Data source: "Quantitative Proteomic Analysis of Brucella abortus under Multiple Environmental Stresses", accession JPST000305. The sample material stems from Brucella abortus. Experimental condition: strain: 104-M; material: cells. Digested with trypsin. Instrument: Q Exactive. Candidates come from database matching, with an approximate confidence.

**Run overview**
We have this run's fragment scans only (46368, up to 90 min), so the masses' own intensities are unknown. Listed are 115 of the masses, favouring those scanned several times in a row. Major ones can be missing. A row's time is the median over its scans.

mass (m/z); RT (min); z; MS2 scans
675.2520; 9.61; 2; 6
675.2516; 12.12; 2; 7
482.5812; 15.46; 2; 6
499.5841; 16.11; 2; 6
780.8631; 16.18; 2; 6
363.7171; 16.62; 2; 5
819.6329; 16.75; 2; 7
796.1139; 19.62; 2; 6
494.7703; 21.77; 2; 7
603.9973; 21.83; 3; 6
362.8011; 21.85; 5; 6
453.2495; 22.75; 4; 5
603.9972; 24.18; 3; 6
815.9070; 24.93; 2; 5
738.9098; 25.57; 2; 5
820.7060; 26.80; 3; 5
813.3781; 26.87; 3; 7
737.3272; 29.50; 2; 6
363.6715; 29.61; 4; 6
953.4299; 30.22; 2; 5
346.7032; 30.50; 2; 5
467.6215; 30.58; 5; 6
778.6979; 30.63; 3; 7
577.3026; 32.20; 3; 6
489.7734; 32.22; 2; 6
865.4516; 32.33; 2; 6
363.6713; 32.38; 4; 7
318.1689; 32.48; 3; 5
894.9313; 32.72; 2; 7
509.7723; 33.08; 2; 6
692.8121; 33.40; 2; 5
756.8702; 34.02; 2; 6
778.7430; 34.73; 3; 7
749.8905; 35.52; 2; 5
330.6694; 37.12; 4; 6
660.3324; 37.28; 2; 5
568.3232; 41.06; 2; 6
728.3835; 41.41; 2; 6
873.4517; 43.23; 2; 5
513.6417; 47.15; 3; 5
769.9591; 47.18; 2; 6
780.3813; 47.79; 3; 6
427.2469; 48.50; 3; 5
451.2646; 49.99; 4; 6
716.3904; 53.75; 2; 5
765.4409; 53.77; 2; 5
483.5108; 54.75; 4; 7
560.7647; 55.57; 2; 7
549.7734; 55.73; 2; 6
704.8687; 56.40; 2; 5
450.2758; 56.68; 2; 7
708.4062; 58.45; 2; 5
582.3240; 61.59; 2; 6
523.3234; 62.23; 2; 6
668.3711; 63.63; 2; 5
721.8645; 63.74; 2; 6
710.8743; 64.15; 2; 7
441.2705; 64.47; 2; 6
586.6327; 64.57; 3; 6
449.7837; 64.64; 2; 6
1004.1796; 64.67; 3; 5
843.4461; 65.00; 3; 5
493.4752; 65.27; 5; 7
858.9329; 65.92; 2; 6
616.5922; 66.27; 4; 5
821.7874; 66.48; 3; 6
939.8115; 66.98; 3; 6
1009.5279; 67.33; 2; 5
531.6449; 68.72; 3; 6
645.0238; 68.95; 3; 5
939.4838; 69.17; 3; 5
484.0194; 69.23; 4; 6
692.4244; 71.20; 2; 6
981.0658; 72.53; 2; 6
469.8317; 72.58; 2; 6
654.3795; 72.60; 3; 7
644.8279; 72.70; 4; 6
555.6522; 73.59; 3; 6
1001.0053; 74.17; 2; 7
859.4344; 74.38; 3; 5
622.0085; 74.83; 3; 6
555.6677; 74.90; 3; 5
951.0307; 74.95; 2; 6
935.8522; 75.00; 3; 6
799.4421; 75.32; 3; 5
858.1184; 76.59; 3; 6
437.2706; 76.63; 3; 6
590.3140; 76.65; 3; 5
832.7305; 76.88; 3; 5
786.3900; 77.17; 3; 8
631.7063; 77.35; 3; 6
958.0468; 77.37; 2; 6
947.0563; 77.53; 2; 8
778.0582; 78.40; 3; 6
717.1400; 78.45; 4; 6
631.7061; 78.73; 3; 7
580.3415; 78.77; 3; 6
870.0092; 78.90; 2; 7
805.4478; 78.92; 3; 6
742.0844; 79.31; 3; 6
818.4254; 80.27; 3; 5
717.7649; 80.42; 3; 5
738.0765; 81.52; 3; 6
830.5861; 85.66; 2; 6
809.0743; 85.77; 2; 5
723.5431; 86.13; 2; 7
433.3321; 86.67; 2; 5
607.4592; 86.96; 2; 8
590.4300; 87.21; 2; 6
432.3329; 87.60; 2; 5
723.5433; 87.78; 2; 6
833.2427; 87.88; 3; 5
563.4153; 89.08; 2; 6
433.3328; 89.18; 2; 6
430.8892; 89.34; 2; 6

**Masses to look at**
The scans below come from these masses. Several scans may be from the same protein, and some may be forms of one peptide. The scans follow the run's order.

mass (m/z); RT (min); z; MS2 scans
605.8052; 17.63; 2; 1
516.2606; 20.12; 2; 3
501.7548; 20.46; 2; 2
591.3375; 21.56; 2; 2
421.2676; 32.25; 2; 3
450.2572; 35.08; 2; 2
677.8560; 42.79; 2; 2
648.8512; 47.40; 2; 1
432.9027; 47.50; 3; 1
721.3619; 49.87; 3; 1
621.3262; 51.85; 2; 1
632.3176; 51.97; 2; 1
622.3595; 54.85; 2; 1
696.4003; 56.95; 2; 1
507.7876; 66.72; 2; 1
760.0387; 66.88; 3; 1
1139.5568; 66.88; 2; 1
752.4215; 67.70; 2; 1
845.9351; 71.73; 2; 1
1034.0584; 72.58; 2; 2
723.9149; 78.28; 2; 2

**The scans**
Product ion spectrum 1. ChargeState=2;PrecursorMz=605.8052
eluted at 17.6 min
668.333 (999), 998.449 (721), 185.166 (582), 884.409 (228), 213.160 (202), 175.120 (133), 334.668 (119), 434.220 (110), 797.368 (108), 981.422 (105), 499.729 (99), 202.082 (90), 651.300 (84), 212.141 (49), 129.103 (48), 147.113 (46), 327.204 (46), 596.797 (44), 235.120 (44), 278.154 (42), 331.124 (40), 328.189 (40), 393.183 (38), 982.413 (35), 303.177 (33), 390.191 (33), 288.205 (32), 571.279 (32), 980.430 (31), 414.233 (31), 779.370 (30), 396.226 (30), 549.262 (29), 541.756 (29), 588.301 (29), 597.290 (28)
Fragment matches: [(175.120, "y1 +R"), (303.177, "y2 +Q"), (434.220, "y3 +M"), (571.279, "y4 +H"), (668.333, "y5 +P"), (334.668, "y5^2+"), (797.368, "y6 +E"), (884.409, "y7 +S"), (998.449, "y8 +N"), (499.729, "y8^2+"), (549.262, "y9^2+ +V"), (213.160, "b2 +LV"), (327.204, "b3 +N"), (414.233, "b4 +S"), (651.300, "y5-NH3"), (779.370, "y6-H2O"), (390.191, "y6-H2O^2+"), (980.430, "y8-H2O"), (981.422, "y8-NH3"), (396.226, "b4-H2O"), (185.166, "a2"), (596.797, "parent-H2O^2+"), (597.290, "parent-NH3^2+"), (202.082, "int(NS)"), (235.120, "int(PH)"), (331.124, "int(NSE)")]
Shortlist: {"LVNSEPHMQR": 0.99}

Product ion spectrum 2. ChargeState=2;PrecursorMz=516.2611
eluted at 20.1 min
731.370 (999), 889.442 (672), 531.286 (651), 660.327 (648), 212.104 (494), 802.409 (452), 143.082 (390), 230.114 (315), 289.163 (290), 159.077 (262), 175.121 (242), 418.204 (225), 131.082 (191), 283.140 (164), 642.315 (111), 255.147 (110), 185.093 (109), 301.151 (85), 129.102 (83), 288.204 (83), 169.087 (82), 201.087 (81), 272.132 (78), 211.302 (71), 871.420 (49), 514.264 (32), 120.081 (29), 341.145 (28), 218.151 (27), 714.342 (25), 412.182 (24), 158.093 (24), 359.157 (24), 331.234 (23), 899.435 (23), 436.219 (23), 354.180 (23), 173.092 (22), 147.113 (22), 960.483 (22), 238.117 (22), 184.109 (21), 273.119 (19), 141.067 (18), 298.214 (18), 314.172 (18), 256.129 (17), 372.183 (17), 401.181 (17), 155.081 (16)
Fragment matches: [(175.121, "y1 +R"), (289.163, "y2 +N"), (418.204, "y3 +E"), (531.286, "y4 +L"), (660.327, "y5 +E"), (731.370, "y6 +A"), (802.409, "y7 +A"), (889.442, "y8 +S"), (960.483, "y9 +A"), (143.082, "b2 +AA"), (230.114, "b3 +S"), (301.151, "b4 +A"), (372.183, "b5 +A"), (158.093, "y1-NH3"), (272.132, "y2-NH3"), (401.181, "y3-NH3"), (514.264, "y4-NH3"), (642.315, "y5-H2O"), (714.342, "y6-NH3"), (871.420, "y8-H2O"), (436.219, "y8-H2O^2+"), (212.104, "b3-H2O"), (283.140, "b4-H2O"), (354.180, "b5-H2O"), (131.082, "int(AS-CO)"), (141.067, "int(AS-H2O)"), (159.077, "int(AS)"), (173.092, "int(AE-CO)"), (201.087, "int(AE)"), (314.172, "int(AEL)"), (359.157, "int(SAAE)")]
Shortlist: {"AASAAELENR": 0.99}

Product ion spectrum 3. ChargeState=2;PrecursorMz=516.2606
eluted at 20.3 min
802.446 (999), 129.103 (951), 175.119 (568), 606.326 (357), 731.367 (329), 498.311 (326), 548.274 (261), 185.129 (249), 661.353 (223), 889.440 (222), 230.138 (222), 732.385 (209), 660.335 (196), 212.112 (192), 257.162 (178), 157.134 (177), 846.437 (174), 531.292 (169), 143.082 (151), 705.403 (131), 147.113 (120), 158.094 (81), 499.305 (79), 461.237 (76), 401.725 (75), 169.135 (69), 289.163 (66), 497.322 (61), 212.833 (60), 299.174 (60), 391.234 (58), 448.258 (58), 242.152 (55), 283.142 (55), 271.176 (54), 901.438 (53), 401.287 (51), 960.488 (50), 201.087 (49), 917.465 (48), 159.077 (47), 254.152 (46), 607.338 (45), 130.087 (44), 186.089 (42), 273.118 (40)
Same precursor as scan 2 and at about the same time. Recurring here: that scan's b2, y1, y2, y4, y5, y6, y8 and y9.
Fragment matches: [(175.119, "y1 +R"), (289.163, "y2 +N"), (531.292, "y4 +LE"), (660.335, "y5 +E"), (731.367, "y6 +A"), (889.440, "y8 +SA"), (960.488, "y9 +A"), (143.082, "b2 +AA"), (158.094, "y1-NH3"), (283.142, "b4-H2O")]
Shortlist: {"AASAAELENR": 0.99}
Likely interfering peptide: TKPVGTGPFK, 2+, precursor 516.30. Ions: y1 147.113, y3 391.234, y4 448.258, y6 606.326, y8 802.446

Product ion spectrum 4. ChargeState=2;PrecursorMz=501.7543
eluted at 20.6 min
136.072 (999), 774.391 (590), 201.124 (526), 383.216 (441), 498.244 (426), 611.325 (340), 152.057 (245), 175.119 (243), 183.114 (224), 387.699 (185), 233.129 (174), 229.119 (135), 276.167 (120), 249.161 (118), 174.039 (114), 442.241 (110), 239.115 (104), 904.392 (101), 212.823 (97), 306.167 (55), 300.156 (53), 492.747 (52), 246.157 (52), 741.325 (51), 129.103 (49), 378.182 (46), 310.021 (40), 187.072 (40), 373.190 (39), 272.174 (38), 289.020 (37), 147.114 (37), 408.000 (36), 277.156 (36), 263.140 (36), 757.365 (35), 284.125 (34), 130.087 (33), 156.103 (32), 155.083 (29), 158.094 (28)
Fragment matches: [(175.119, "y1 +R"), (246.157, "y2 +A"), (383.216, "y3 +H"), (498.244, "y4 +D"), (611.325, "y5 +L"), (306.167, "y5^2+"), (774.391, "y6 +Y"), (387.699, "y6^2+"), (229.119, "b2 +EV"), (158.094, "y1-NH3"), (201.124, "a2"), (492.747, "parent-H2O^2+"), (249.161, "int(YL-CO)"), (263.140, "int(VY)"), (277.156, "int(YL)")]
Shortlist: {"EVYLDHAR": 0.99}

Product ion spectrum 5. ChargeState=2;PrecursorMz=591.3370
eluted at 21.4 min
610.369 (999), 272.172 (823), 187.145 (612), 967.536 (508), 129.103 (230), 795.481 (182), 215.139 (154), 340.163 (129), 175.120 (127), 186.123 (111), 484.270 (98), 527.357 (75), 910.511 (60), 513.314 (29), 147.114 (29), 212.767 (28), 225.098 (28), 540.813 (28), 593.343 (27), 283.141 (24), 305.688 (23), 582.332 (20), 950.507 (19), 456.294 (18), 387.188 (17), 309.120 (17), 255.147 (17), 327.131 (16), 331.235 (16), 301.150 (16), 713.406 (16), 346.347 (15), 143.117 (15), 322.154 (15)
Fragment matches: [(175.120, "y1 +R"), (456.294, "y4 +PIA"), (513.314, "y5 +G"), (610.369, "y6 +P"), (305.688, "y6^2+"), (795.481, "y8 +GK"), (910.511, "y9 +D"), (967.536, "y10 +G"), (484.270, "y10^2+"), (540.813, "y11^2+ +I"), (215.139, "b2 +TI"), (387.188, "b4 +GD"), (593.343, "y6-NH3"), (950.507, "y10-NH3"), (187.145, "a2"), (582.332, "parent-H2O^2+"), (186.123, "int(GK)"), (301.150, "int(DGK)")]
Shortlist: {"TIGDGKPGPIAR": 0.99}

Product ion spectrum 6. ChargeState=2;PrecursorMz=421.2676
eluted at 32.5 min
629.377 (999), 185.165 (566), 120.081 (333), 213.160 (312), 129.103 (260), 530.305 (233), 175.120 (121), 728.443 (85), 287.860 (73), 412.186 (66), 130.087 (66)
Fragment matches: [(175.120, "y1 +R"), (530.305, "y5"), (629.377, "y6 +V"), (728.443, "y7 +V"), (213.160, "b2 +IV"), (185.165, "a2")]
Shortlist: {"IVVLNAGR": 0.99}

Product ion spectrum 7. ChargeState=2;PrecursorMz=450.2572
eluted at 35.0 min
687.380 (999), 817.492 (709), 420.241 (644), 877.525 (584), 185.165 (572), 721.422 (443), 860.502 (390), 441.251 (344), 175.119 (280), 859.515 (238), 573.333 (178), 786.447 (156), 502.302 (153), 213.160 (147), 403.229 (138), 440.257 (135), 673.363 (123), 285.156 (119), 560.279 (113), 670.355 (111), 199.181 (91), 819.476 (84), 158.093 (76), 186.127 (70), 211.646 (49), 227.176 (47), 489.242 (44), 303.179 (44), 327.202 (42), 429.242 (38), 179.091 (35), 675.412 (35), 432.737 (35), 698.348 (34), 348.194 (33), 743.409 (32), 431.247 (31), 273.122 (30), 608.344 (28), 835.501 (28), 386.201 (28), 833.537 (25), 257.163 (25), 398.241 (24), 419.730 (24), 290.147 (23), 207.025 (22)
Fragment matches: -
Shortlist: none found
Some peaks fit a peptide that may have been co-isolated: LLIAADGAR, 2+, precursor 450.27. Ions: y1 175.119, b2 227.176, y3 303.179, y5 489.242, y6 560.279, y7 673.363, y8 786.447

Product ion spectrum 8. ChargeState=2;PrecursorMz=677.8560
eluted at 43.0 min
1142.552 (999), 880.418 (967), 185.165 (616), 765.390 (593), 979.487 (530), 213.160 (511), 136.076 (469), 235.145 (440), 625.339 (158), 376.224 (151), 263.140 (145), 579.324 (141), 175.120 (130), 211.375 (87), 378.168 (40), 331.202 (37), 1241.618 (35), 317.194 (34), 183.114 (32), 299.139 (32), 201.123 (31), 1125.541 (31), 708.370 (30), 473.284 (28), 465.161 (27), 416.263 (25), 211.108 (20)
Fragment matches: [(175.120, "y1 +R"), (317.194, "y3 +AA"), (416.263, "y4 +V"), (579.324, "y5 +Y"), (708.370, "y6 +E"), (765.390, "y7 +G"), (880.418, "y8 +N[Deamidated]"), (979.487, "y9 +V"), (1142.552, "y10 +Y"), (1241.618, "y11 +V"), (213.160, "b2 +IV"), (376.224, "b3 +Y"), (185.165, "a2"), (235.145, "int(VY-CO)"), (263.140, "int(VY)"), (378.168, "int(YVN[Deamidated])"), (465.161, "int(N[Deamidated]GEY)"), (136.076, "Imm-Y")]
Shortlist: {"IVYVN[Deamidated]GEYVAAR": 0.99}

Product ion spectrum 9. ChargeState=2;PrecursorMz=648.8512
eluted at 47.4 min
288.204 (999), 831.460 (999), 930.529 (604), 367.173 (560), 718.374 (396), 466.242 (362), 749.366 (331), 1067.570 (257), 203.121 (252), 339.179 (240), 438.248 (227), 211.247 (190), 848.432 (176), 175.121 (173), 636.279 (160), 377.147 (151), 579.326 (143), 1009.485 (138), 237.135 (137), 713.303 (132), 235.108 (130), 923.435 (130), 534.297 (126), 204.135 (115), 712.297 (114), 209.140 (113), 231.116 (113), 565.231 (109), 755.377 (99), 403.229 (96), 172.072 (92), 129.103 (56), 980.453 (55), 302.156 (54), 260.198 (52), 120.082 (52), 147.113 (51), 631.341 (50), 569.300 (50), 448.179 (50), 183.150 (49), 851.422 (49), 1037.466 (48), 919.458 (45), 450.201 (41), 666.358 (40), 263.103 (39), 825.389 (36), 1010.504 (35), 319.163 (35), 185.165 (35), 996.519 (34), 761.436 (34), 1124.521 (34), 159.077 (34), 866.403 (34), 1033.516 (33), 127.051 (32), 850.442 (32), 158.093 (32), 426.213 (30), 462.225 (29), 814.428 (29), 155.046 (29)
Fragment matches: [(175.121, "y1 +R"), (288.204, "y2 +L"), (403.229, "y3 +D"), (631.341, "y5 +LD"), (718.374, "y6 +S"), (831.460, "y7 +L"), (930.529, "y8 +V"), (534.297, "y9^2+ +H"), (159.077, "b2 +TG"), (367.173, "b4 +AH"), (466.242, "b5 +V"), (579.326, "b6 +L"), (666.358, "b7 +S"), (158.093, "y1-NH3"), (814.428, "y7-NH3"), (761.436, "b8-H2O"), (339.179, "a4"), (438.248, "a5"), (209.140, "int(HV-CO)"), (237.135, "int(HV)")]
Shortlist: {"TGAHVLSLDDLR": 0.99}
Likely interfering peptide: GNSGGPLFDMDGK, 2+, precursor 647.79. Ions: y1 147.113, b2 172.072, y2 204.135, y3 319.163, y4 450.201, y5 565.231, y6 712.297

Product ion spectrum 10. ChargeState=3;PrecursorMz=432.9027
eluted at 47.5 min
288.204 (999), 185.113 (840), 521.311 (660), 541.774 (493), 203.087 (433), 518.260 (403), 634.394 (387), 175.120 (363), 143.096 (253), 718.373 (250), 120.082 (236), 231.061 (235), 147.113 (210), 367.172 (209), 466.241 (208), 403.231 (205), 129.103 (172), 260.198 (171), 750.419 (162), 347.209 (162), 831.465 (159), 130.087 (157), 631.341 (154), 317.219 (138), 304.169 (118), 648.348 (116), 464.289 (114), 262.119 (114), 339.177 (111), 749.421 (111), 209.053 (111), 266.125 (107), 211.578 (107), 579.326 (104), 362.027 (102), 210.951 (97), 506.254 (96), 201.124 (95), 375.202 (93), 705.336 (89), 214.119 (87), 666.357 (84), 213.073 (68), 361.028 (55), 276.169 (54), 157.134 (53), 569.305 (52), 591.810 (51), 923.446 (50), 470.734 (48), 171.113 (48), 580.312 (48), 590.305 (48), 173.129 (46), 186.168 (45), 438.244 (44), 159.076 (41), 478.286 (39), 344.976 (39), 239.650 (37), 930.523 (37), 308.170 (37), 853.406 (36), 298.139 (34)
The same neutral mass as scan 9, in a different charge state and at about the same time. The peaks in common include that scan's b7, y1, y2, y3, y5, y6, y7 and y8.
Fragment matches: [(175.120, "y1 +R"), (288.204, "y2 +L"), (403.231, "y3 +D"), (518.260, "y4 +D"), (631.341, "y5 +L"), (718.373, "y6 +S"), (831.465, "y7 +L"), (930.523, "y8 +V"), (159.076, "b2 +TG"), (367.172, "b4 +AH"), (466.241, "b5 +V"), (579.326, "b6 +L"), (666.357, "b7 +S"), (648.348, "b7-H2O"), (339.177, "a4"), (438.244, "a5"), (266.125, "int(GAH)"), (308.170, "int(AHV)")]
Shortlist: {"TGAHVLSLDDLR": 0.99}

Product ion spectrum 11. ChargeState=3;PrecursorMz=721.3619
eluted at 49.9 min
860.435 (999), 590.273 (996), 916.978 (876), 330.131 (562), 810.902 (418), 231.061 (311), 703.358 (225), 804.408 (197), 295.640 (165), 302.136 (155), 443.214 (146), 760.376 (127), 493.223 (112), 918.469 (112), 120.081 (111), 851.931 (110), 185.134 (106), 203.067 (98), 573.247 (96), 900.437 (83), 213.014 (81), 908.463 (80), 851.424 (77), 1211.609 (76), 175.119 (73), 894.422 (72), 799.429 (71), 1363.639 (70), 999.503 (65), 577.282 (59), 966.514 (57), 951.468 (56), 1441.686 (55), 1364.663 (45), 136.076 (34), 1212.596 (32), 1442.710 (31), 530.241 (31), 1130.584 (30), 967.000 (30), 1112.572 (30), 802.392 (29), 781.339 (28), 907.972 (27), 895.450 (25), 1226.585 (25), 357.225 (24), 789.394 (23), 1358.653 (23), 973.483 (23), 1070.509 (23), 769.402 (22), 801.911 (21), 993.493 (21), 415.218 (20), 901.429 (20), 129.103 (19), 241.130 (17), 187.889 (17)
Fragment matches: [(175.119, "y1 +R"), (493.223, "y4 +GC[Carbamidomethyl]T"), (590.273, "y5 +P"), (295.640, "y5^2+"), (703.358, "y6 +L"), (804.408, "y7 +T"), (951.468, "y8 +F"), (1363.639, "y12"), (760.376, "y13^2+ +R"), (810.902, "y14^2+ +T"), (860.435, "y15^2+ +V"), (916.978, "y16^2+ +I"), (966.514, "y17^2+ +V"), (231.061, "b2 +DD"), (330.131, "b3 +V"), (443.214, "b4 +I"), (799.429, "b7 +VTR"), (1211.609, "b11"), (573.247, "y5-NH3"), (802.392, "y14-NH3^2+"), (851.424, "y15-H2O^2+"), (907.972, "y16-H2O^2+"), (908.463, "y16-NH3^2+"), (993.493, "b9-NH3"), (203.067, "a2"), (302.136, "a3"), (415.218, "a4"), (357.225, "int(VTR)"), (120.081, "Imm-F"), (851.931, "y15-H2O^2+ M+1")]
Shortlist: {"DDVIVTRPNSNFTLPGC[Carbamidomethyl]TR": 0.99}

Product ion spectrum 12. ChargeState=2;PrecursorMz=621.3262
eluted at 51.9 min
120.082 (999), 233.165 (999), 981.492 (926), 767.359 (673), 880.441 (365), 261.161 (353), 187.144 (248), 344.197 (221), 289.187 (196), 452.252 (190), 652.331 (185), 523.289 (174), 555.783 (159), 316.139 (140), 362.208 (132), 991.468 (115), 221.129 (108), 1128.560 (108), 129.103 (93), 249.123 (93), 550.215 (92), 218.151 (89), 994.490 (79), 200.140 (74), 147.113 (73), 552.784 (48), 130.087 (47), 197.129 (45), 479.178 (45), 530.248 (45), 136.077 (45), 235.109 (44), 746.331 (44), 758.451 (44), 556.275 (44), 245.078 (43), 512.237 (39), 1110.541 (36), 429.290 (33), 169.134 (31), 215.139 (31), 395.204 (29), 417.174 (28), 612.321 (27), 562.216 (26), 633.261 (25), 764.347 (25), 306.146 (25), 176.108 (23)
Fragment matches: [(147.113, "y1 +K"), (218.151, "y2 +A"), (289.187, "y3 +A"), (452.252, "y4 +Y"), (523.289, "y5 +A"), (652.331, "y6 +E"), (767.359, "y7 +D"), (880.441, "y8 +I"), (981.492, "y9 +T"), (1128.560, "y10 +F"), (261.161, "b2 +LF"), (362.208, "b3 +T"), (129.103, "y1-H2O"), (130.087, "y1-NH3"), (200.140, "y2-H2O"), (1110.541, "y10-H2O"), (555.783, "y10-H2O^2+"), (556.275, "y10-NH3^2+"), (344.197, "b3-H2O"), (233.165, "a2"), (612.321, "parent-H2O^2+"), (187.144, "int(TI-CO)"), (197.129, "int(TI-H2O)"), (215.139, "int(TI)"), (221.129, "int(FT-CO)"), (235.109, "int(AY)"), (245.078, "int(DE)"), (249.123, "int(FT)"), (306.146, "int(AYA)"), (479.178, "int(DEAY)"), (120.082, "Imm-F"), (136.077, "Imm-Y")]
Shortlist: {"LFTIDEAYAAK": 0.99}

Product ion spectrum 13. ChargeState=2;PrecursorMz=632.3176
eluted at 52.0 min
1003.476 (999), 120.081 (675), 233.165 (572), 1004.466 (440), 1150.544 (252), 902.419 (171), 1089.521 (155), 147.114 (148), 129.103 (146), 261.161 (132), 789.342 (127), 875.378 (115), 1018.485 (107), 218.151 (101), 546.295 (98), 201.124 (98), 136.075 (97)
Against scan 12, this peptide measures about 21.98 Da heavier. Shared peaks include scan 12's b2, y1 and y2. Moved by the same mass: scan 12's y7 to 789.342, y8 to 902.419, y9 to 1003.476, y10 to 1150.544.
Fragment matches: [(147.114, "y1 +K"), (218.151, "y2 +A"), (789.342, "y7"), (902.419, "y8 +I"), (1003.476, "y9 +T"), (1150.544, "y10 +F"), (261.161, "b2 +LF"), (129.103, "y1-H2O"), (201.124, "y2-NH3"), (233.165, "a2"), (120.081, "Imm-F"), (136.075, "Imm-Y")]
Shortlist: {"LFTIDEAYAAK and a sodium ion in place of a proton (+21.982 Da), position not fixed by the fragments": 0.90}

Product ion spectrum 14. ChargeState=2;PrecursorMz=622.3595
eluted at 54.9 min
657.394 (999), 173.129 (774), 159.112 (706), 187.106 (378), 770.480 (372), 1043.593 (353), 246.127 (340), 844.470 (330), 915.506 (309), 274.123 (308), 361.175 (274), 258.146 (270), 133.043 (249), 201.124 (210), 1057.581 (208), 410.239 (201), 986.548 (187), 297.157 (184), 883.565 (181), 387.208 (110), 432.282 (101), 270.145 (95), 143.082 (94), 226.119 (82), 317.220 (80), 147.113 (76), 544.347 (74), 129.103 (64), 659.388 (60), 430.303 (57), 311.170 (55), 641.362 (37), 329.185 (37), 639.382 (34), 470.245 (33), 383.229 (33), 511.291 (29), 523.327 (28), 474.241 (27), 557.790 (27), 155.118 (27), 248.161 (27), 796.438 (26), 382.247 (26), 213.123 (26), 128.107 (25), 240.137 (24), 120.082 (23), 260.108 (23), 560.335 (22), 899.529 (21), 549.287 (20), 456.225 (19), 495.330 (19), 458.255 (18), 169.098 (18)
Fragment matches: [(147.113, "y1 +K"), (248.161, "y2 +T"), (432.282, "y4 +AL"), (657.394, "y6 +PQ"), (770.480, "y7 +L"), (883.565, "y8 +L"), (1043.593, "y9 +C[Carbamidomethyl]"), (201.124, "b2 +TV"), (474.241, "b4 +C[Carbamidomethyl]L"), (129.103, "y1-H2O"), (639.382, "y6-H2O"), (456.225, "b4-H2O"), (173.129, "a2"), (297.157, "int(PQA)"), (387.208, "int(C[Carbamidomethyl]LL)"), (410.239, "int(LPQA)"), (511.291, "int(PQALT)"), (133.043, "Imm-C(cam)")]
Shortlist: {"TVC[Carbamidomethyl]LLPQALTK": 0.99}

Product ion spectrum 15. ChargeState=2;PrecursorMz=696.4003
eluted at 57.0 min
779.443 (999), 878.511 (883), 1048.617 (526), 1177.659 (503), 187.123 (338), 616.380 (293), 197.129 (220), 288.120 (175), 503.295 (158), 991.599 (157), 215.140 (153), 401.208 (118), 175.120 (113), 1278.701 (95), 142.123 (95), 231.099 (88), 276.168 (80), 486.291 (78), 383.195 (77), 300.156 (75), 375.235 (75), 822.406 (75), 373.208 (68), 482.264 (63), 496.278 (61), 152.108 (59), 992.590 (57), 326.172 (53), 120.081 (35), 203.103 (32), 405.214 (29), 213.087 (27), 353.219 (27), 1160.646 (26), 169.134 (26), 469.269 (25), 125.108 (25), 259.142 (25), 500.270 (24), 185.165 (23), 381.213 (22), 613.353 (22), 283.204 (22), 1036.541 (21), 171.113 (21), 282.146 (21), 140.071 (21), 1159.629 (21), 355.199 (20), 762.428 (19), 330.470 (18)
Fragment matches: [(175.120, "y1 +R"), (276.168, "y2 +T"), (375.235, "y3 +V"), (503.295, "y4 +Q"), (616.380, "y5 +L"), (779.443, "y6 +Y"), (878.511, "y7 +V"), (991.599, "y8 +L"), (1048.617, "y9 +G"), (1177.659, "y10 +E"), (1278.701, "y11 +T"), (215.140, "b2 +LT"), (401.208, "b4 +EG"), (613.353, "b6 +LV"), (259.142, "y2-NH3"), (197.129, "b2-H2O"), (326.172, "b3-H2O"), (383.195, "b4-H2O"), (496.278, "b5-H2O"), (373.208, "a4"), (171.113, "int(GL)"), (203.103, "int(TE-CO)"), (213.087, "int(TE-H2O)"), (231.099, "int(TE)"), (282.146, "int(EGL-H2O)"), (288.120, "int(TEG)"), (300.156, "int(EGL)"), (405.214, "int(YLQ)")]
Shortlist: {"LTEGLVYLQVTR": 0.99}

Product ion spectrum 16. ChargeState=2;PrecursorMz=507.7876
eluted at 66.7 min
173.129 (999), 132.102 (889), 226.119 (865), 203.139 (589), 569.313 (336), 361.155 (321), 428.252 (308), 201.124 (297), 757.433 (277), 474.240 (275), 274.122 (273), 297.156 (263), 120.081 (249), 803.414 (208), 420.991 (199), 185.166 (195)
Compared with scan 14, this peptide measures about 229.14 Da lighter. Recurring here: scan 14's b2 and b4. Shifted by that mass: scan 14's y4 to 203.139 (y2 here), y6 to 428.252 (y4 here).
Fragment matches: [(132.102, "y1 +L"), (203.139, "y2 +A"), (428.252, "y4 +PQ"), (201.124, "b2 +TV"), (361.155, "b3 +C[Carbamidomethyl]"), (474.240, "b4 +L"), (569.313, "b5-H2O"), (173.129, "a2"), (226.119, "int(PQ)"), (274.122, "int(C[Carbamidomethyl]L)"), (297.156, "int(PQA)")]
Shortlist: {"TVC[Carbamidomethyl]LLPQAL": 0.99}

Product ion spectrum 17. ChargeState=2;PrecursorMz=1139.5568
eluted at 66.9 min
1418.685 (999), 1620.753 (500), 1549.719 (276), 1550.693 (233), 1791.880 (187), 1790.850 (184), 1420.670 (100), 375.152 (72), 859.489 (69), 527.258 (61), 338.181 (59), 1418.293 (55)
Fragment matches: [(859.489, "y7"), (1418.685, "y12"), (1549.719, "y13 +M"), (1620.753, "y14 +A"), (1790.850, "y16 +GI"), (375.152, "b4")]
Shortlist: {"STGEIGIAMPMSEDEIVTIER": 0.90}

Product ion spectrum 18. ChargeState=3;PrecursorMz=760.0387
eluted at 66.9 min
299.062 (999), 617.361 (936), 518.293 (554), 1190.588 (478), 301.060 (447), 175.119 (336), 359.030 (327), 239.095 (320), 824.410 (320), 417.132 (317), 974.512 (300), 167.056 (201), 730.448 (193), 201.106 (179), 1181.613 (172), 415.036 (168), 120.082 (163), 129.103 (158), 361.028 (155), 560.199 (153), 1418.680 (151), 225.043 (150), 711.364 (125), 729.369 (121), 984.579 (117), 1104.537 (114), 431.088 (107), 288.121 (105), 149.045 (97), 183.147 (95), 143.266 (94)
Fragment matches: [(175.119, "y1 +R"), (518.293, "y4 +TIE"), (617.361, "y5 +V"), (730.448, "y6 +I"), (974.512, "y8 +DE"), (1190.588, "y10 +SE"), (1418.680, "y12 +PM"), (729.369, "b8"), (711.364, "b8-H2O"), (288.121, "int(TGE)"), (560.199, "int(PMSED)")]
Shortlist: {"STGEIGIAMPMSEDEIVTIER": 0.90}

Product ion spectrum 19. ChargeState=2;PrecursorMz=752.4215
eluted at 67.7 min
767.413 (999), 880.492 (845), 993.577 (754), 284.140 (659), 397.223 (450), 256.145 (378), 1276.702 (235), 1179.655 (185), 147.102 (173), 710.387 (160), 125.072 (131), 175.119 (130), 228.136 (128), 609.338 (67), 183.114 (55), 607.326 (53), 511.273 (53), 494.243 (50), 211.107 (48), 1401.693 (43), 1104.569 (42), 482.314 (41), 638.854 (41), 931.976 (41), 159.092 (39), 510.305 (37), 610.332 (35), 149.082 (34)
Fragment matches: [(175.119, "y1 +R"), (609.338, "y5"), (710.387, "y6 +T"), (767.413, "y7 +G"), (880.492, "y8 +I"), (993.577, "y9 +L"), (1179.655, "y10 +W"), (1276.702, "y11 +P"), (638.854, "y11^2+"), (228.136, "b2 +LN"), (511.273, "b4 +PW"), (211.107, "b2-NH3"), (494.243, "b4-NH3"), (607.326, "b5-NH3"), (256.145, "int(PW-CO)"), (284.140, "int(PW)"), (397.223, "int(PWL)"), (159.092, "Imm-W")]
Shortlist: {"LNPWLIGTGITYR": 0.99}

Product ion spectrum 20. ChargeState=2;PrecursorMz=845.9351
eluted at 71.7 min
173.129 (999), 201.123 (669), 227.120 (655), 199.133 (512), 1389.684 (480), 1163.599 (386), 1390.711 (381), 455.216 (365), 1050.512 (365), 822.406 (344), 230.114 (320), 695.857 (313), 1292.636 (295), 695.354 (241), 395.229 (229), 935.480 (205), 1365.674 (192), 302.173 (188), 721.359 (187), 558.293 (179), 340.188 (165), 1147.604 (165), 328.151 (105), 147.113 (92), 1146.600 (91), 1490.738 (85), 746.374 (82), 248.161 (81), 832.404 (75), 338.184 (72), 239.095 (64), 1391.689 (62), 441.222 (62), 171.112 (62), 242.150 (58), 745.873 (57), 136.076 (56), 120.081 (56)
Fragment matches: [(147.113, "y1 +K"), (248.161, "y2 +T"), (395.229, "y3 +F"), (558.293, "y4 +Y"), (721.359, "y5 +Y"), (822.406, "y6 +T"), (935.480, "y7 +I"), (1050.512, "y8 +D"), (1163.599, "y9 +L"), (1292.636, "y10 +E"), (1389.684, "y11 +P"), (695.354, "y11^2+"), (1490.738, "y12 +T"), (745.873, "y12^2+"), (201.123, "b2 +SI"), (302.173, "b3 +T"), (173.129, "a2"), (328.151, "int(TPE)"), (340.188, "int(PEL)"), (455.216, "int(PELD)"), (120.081, "Imm-F"), (136.076, "Imm-Y"), (695.857, "y11^2+ M+1"), (746.374, "y12^2+ M+1")]
Shortlist: {"SITPELDITYYFTK": 0.99}

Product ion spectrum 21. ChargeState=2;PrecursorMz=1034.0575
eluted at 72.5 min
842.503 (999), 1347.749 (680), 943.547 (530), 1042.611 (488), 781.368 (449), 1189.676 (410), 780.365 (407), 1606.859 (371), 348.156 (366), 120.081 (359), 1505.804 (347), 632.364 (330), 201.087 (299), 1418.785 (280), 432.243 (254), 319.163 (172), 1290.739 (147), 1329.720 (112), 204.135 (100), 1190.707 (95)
Fragment matches: [(204.135, "y2 +GK"), (319.163, "y3 +D"), (432.243, "y4 +I"), (632.364, "y6 +TV"), (842.503, "y8 +PI"), (943.547, "y9 +T"), (1042.611, "y10 +V"), (1189.676, "y11 +F"), (1290.739, "y12 +T"), (1347.749, "y13 +G"), (1418.785, "y14 +A"), (1505.804, "y15 +S"), (1606.859, "y16 +T"), (201.087, "b2 +EA"), (348.156, "b3 +F"), (1329.720, "y13-H2O"), (120.081, "Imm-F")]
Shortlist: {"EAFLTSAGTFVTPITVIDGK": 0.99}

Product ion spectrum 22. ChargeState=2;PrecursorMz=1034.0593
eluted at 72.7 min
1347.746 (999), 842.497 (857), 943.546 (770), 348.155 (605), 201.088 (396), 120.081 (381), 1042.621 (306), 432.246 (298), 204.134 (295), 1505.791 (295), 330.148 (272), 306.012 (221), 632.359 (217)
Same precursor as scan 21 and at about the same time. The peaks in common include scan 21's b3, y2, y4, y6, y8, y9, y10 and y13.
Fragment matches: [(204.134, "y2 +GK"), (432.246, "y4 +ID"), (632.359, "y6 +TV"), (842.497, "y8 +PI"), (943.546, "y9 +T"), (1042.621, "y10 +V"), (1347.746, "y13 +GTF"), (201.088, "b2 +EA"), (348.155, "b3 +F"), (330.148, "b3-H2O"), (120.081, "Imm-F")]
Shortlist: {"EAFLTSAGTFVTPITVIDGK": 0.90}

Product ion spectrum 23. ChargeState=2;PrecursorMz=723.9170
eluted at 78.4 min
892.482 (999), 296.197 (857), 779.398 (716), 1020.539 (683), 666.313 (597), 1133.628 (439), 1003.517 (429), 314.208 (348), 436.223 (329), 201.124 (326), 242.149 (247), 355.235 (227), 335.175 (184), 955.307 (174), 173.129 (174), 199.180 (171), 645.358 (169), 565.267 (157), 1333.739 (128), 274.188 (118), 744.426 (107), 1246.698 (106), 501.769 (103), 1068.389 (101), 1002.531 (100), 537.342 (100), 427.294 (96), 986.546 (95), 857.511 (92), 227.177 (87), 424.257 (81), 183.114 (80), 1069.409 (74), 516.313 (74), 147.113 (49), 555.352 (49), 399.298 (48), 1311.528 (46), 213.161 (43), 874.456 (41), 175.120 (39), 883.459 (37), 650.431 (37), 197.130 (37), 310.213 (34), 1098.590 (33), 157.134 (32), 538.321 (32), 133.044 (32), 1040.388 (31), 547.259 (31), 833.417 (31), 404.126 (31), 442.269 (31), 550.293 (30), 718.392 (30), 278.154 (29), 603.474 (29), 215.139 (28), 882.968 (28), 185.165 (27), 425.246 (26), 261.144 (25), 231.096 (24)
Fragment matches: [(147.113, "y1 +K"), (278.154, "y2 +M"), (335.175, "y3 +G"), (436.223, "y4 +T"), (565.267, "y5 +E"), (666.313, "y6 +T"), (779.398, "y7 +I"), (892.482, "y8 +L"), (1020.539, "y9 +Q"), (1133.628, "y10 +L"), (1246.698, "y11 +L"), (1333.739, "y12 +S"), (201.124, "b2 +LS"), (314.208, "b3 +L"), (427.294, "b4 +L"), (555.352, "b5 +Q"), (547.259, "y5-H2O"), (1002.531, "y9-H2O"), (1003.517, "y9-NH3"), (501.769, "y9-H2O^2+"), (183.114, "b2-H2O"), (296.197, "b3-H2O"), (537.342, "b5-H2O"), (538.321, "b5-NH3"), (650.431, "b6-H2O"), (173.129, "a2"), (399.298, "a4"), (197.130, "int(IT-H2O)"), (199.180, "int(LL-CO)"), (215.139, "int(IT)"), (227.177, "int(LL)"), (231.096, "int(TE)"), (242.149, "int(LQ)"), (355.235, "int(LLQ)"), (442.269, "int(SLLQ)")]
Shortlist: {"LSLLQLITETGMK": 0.99}

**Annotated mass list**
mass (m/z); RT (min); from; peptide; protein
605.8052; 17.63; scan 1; LVNSEPHMQR; Probable branched-chain-amino-acid aminotransferase (Q579F2)
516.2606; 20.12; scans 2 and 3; AASAAELENR; Probable branched-chain-amino-acid aminotransferase (Q579F2)
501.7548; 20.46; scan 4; EVYLDHAR; Probable branched-chain-amino-acid aminotransferase (Q579F2)
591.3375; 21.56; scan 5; TIGDGKPGPIAR; Probable branched-chain-amino-acid aminotransferase (Q579F2)
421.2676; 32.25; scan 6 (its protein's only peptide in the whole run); IVVLNAGR; Sugar ABC transporter, ATP-binding protein (Q577S5) (rests on one peptide)
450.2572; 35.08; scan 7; unknown; -
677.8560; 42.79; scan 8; IVYVN[Deamidated]GEYVAAR; Probable branched-chain-amino-acid aminotransferase (Q579F2)
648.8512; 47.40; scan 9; TGAHVLSLDDLR; Probable branched-chain-amino-acid aminotransferase (Q579F2)
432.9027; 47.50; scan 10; TGAHVLSLDDLR; Probable branched-chain-amino-acid aminotransferase (Q579F2)
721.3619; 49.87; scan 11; DDVIVTRPNSNFTLPGC[Carbamidomethyl]TR; Probable branched-chain-amino-acid aminotransferase (Q579F2)
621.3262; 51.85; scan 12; LFTIDEAYAAK; Probable branched-chain-amino-acid aminotransferase (Q579F2)
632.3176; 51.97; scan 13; LFTIDEAYAAK with a sodium ion in place of a proton (+21.982 Da) (unlocalised); Probable branched-chain-amino-acid aminotransferase (Q579F2)
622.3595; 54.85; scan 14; TVC[Carbamidomethyl]LLPQALTK; Probable branched-chain-amino-acid aminotransferase (Q579F2)
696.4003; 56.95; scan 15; LTEGLVYLQVTR; Probable branched-chain-amino-acid aminotransferase (Q579F2)
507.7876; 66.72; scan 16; TVC[Carbamidomethyl]LLPQAL; Probable branched-chain-amino-acid aminotransferase (Q579F2)
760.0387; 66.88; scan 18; STGEIGIAMPMSEDEIVTIER; Probable branched-chain-amino-acid aminotransferase (Q579F2)
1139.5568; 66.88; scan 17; STGEIGIAMPMSEDEIVTIER; Probable branched-chain-amino-acid aminotransferase (Q579F2)
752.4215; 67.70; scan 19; LNPWLIGTGITYR; Hypothetical membrane protein (Q57BV6)
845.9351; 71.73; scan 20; SITPELDITYYFTK; Hypothetical membrane protein (Q57BV6)
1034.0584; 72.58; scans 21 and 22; EAFLTSAGTFVTPITVIDGK; Probable branched-chain-amino-acid aminotransferase (Q579F2)
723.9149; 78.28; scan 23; LSLLQLITETGMK; Probable branched-chain-amino-acid aminotransferase (Q579F2)

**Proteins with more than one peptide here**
- Scans 1, 2, 3, 4, 5, 8, 9, 10, 11, 12, 13, 14, 15, 16, 17, 18, 21, 22 and 23: 14 peptides of Probable branched-chain-amino-acid aminotransferase (BruAb2_0299, Q579F2). These scans cover residues 2-23, 51-60, 64-84, 92-103, 138-149, 157-167, 200-231, 236-278 and 282-289 of its 293 residues.
- Scans 19 and 20: 2 peptides of Hypothetical membrane protein (BruAb1_1551, Q57BV6). These scans cover residues 75-88 and 214-226 of its 227 residues.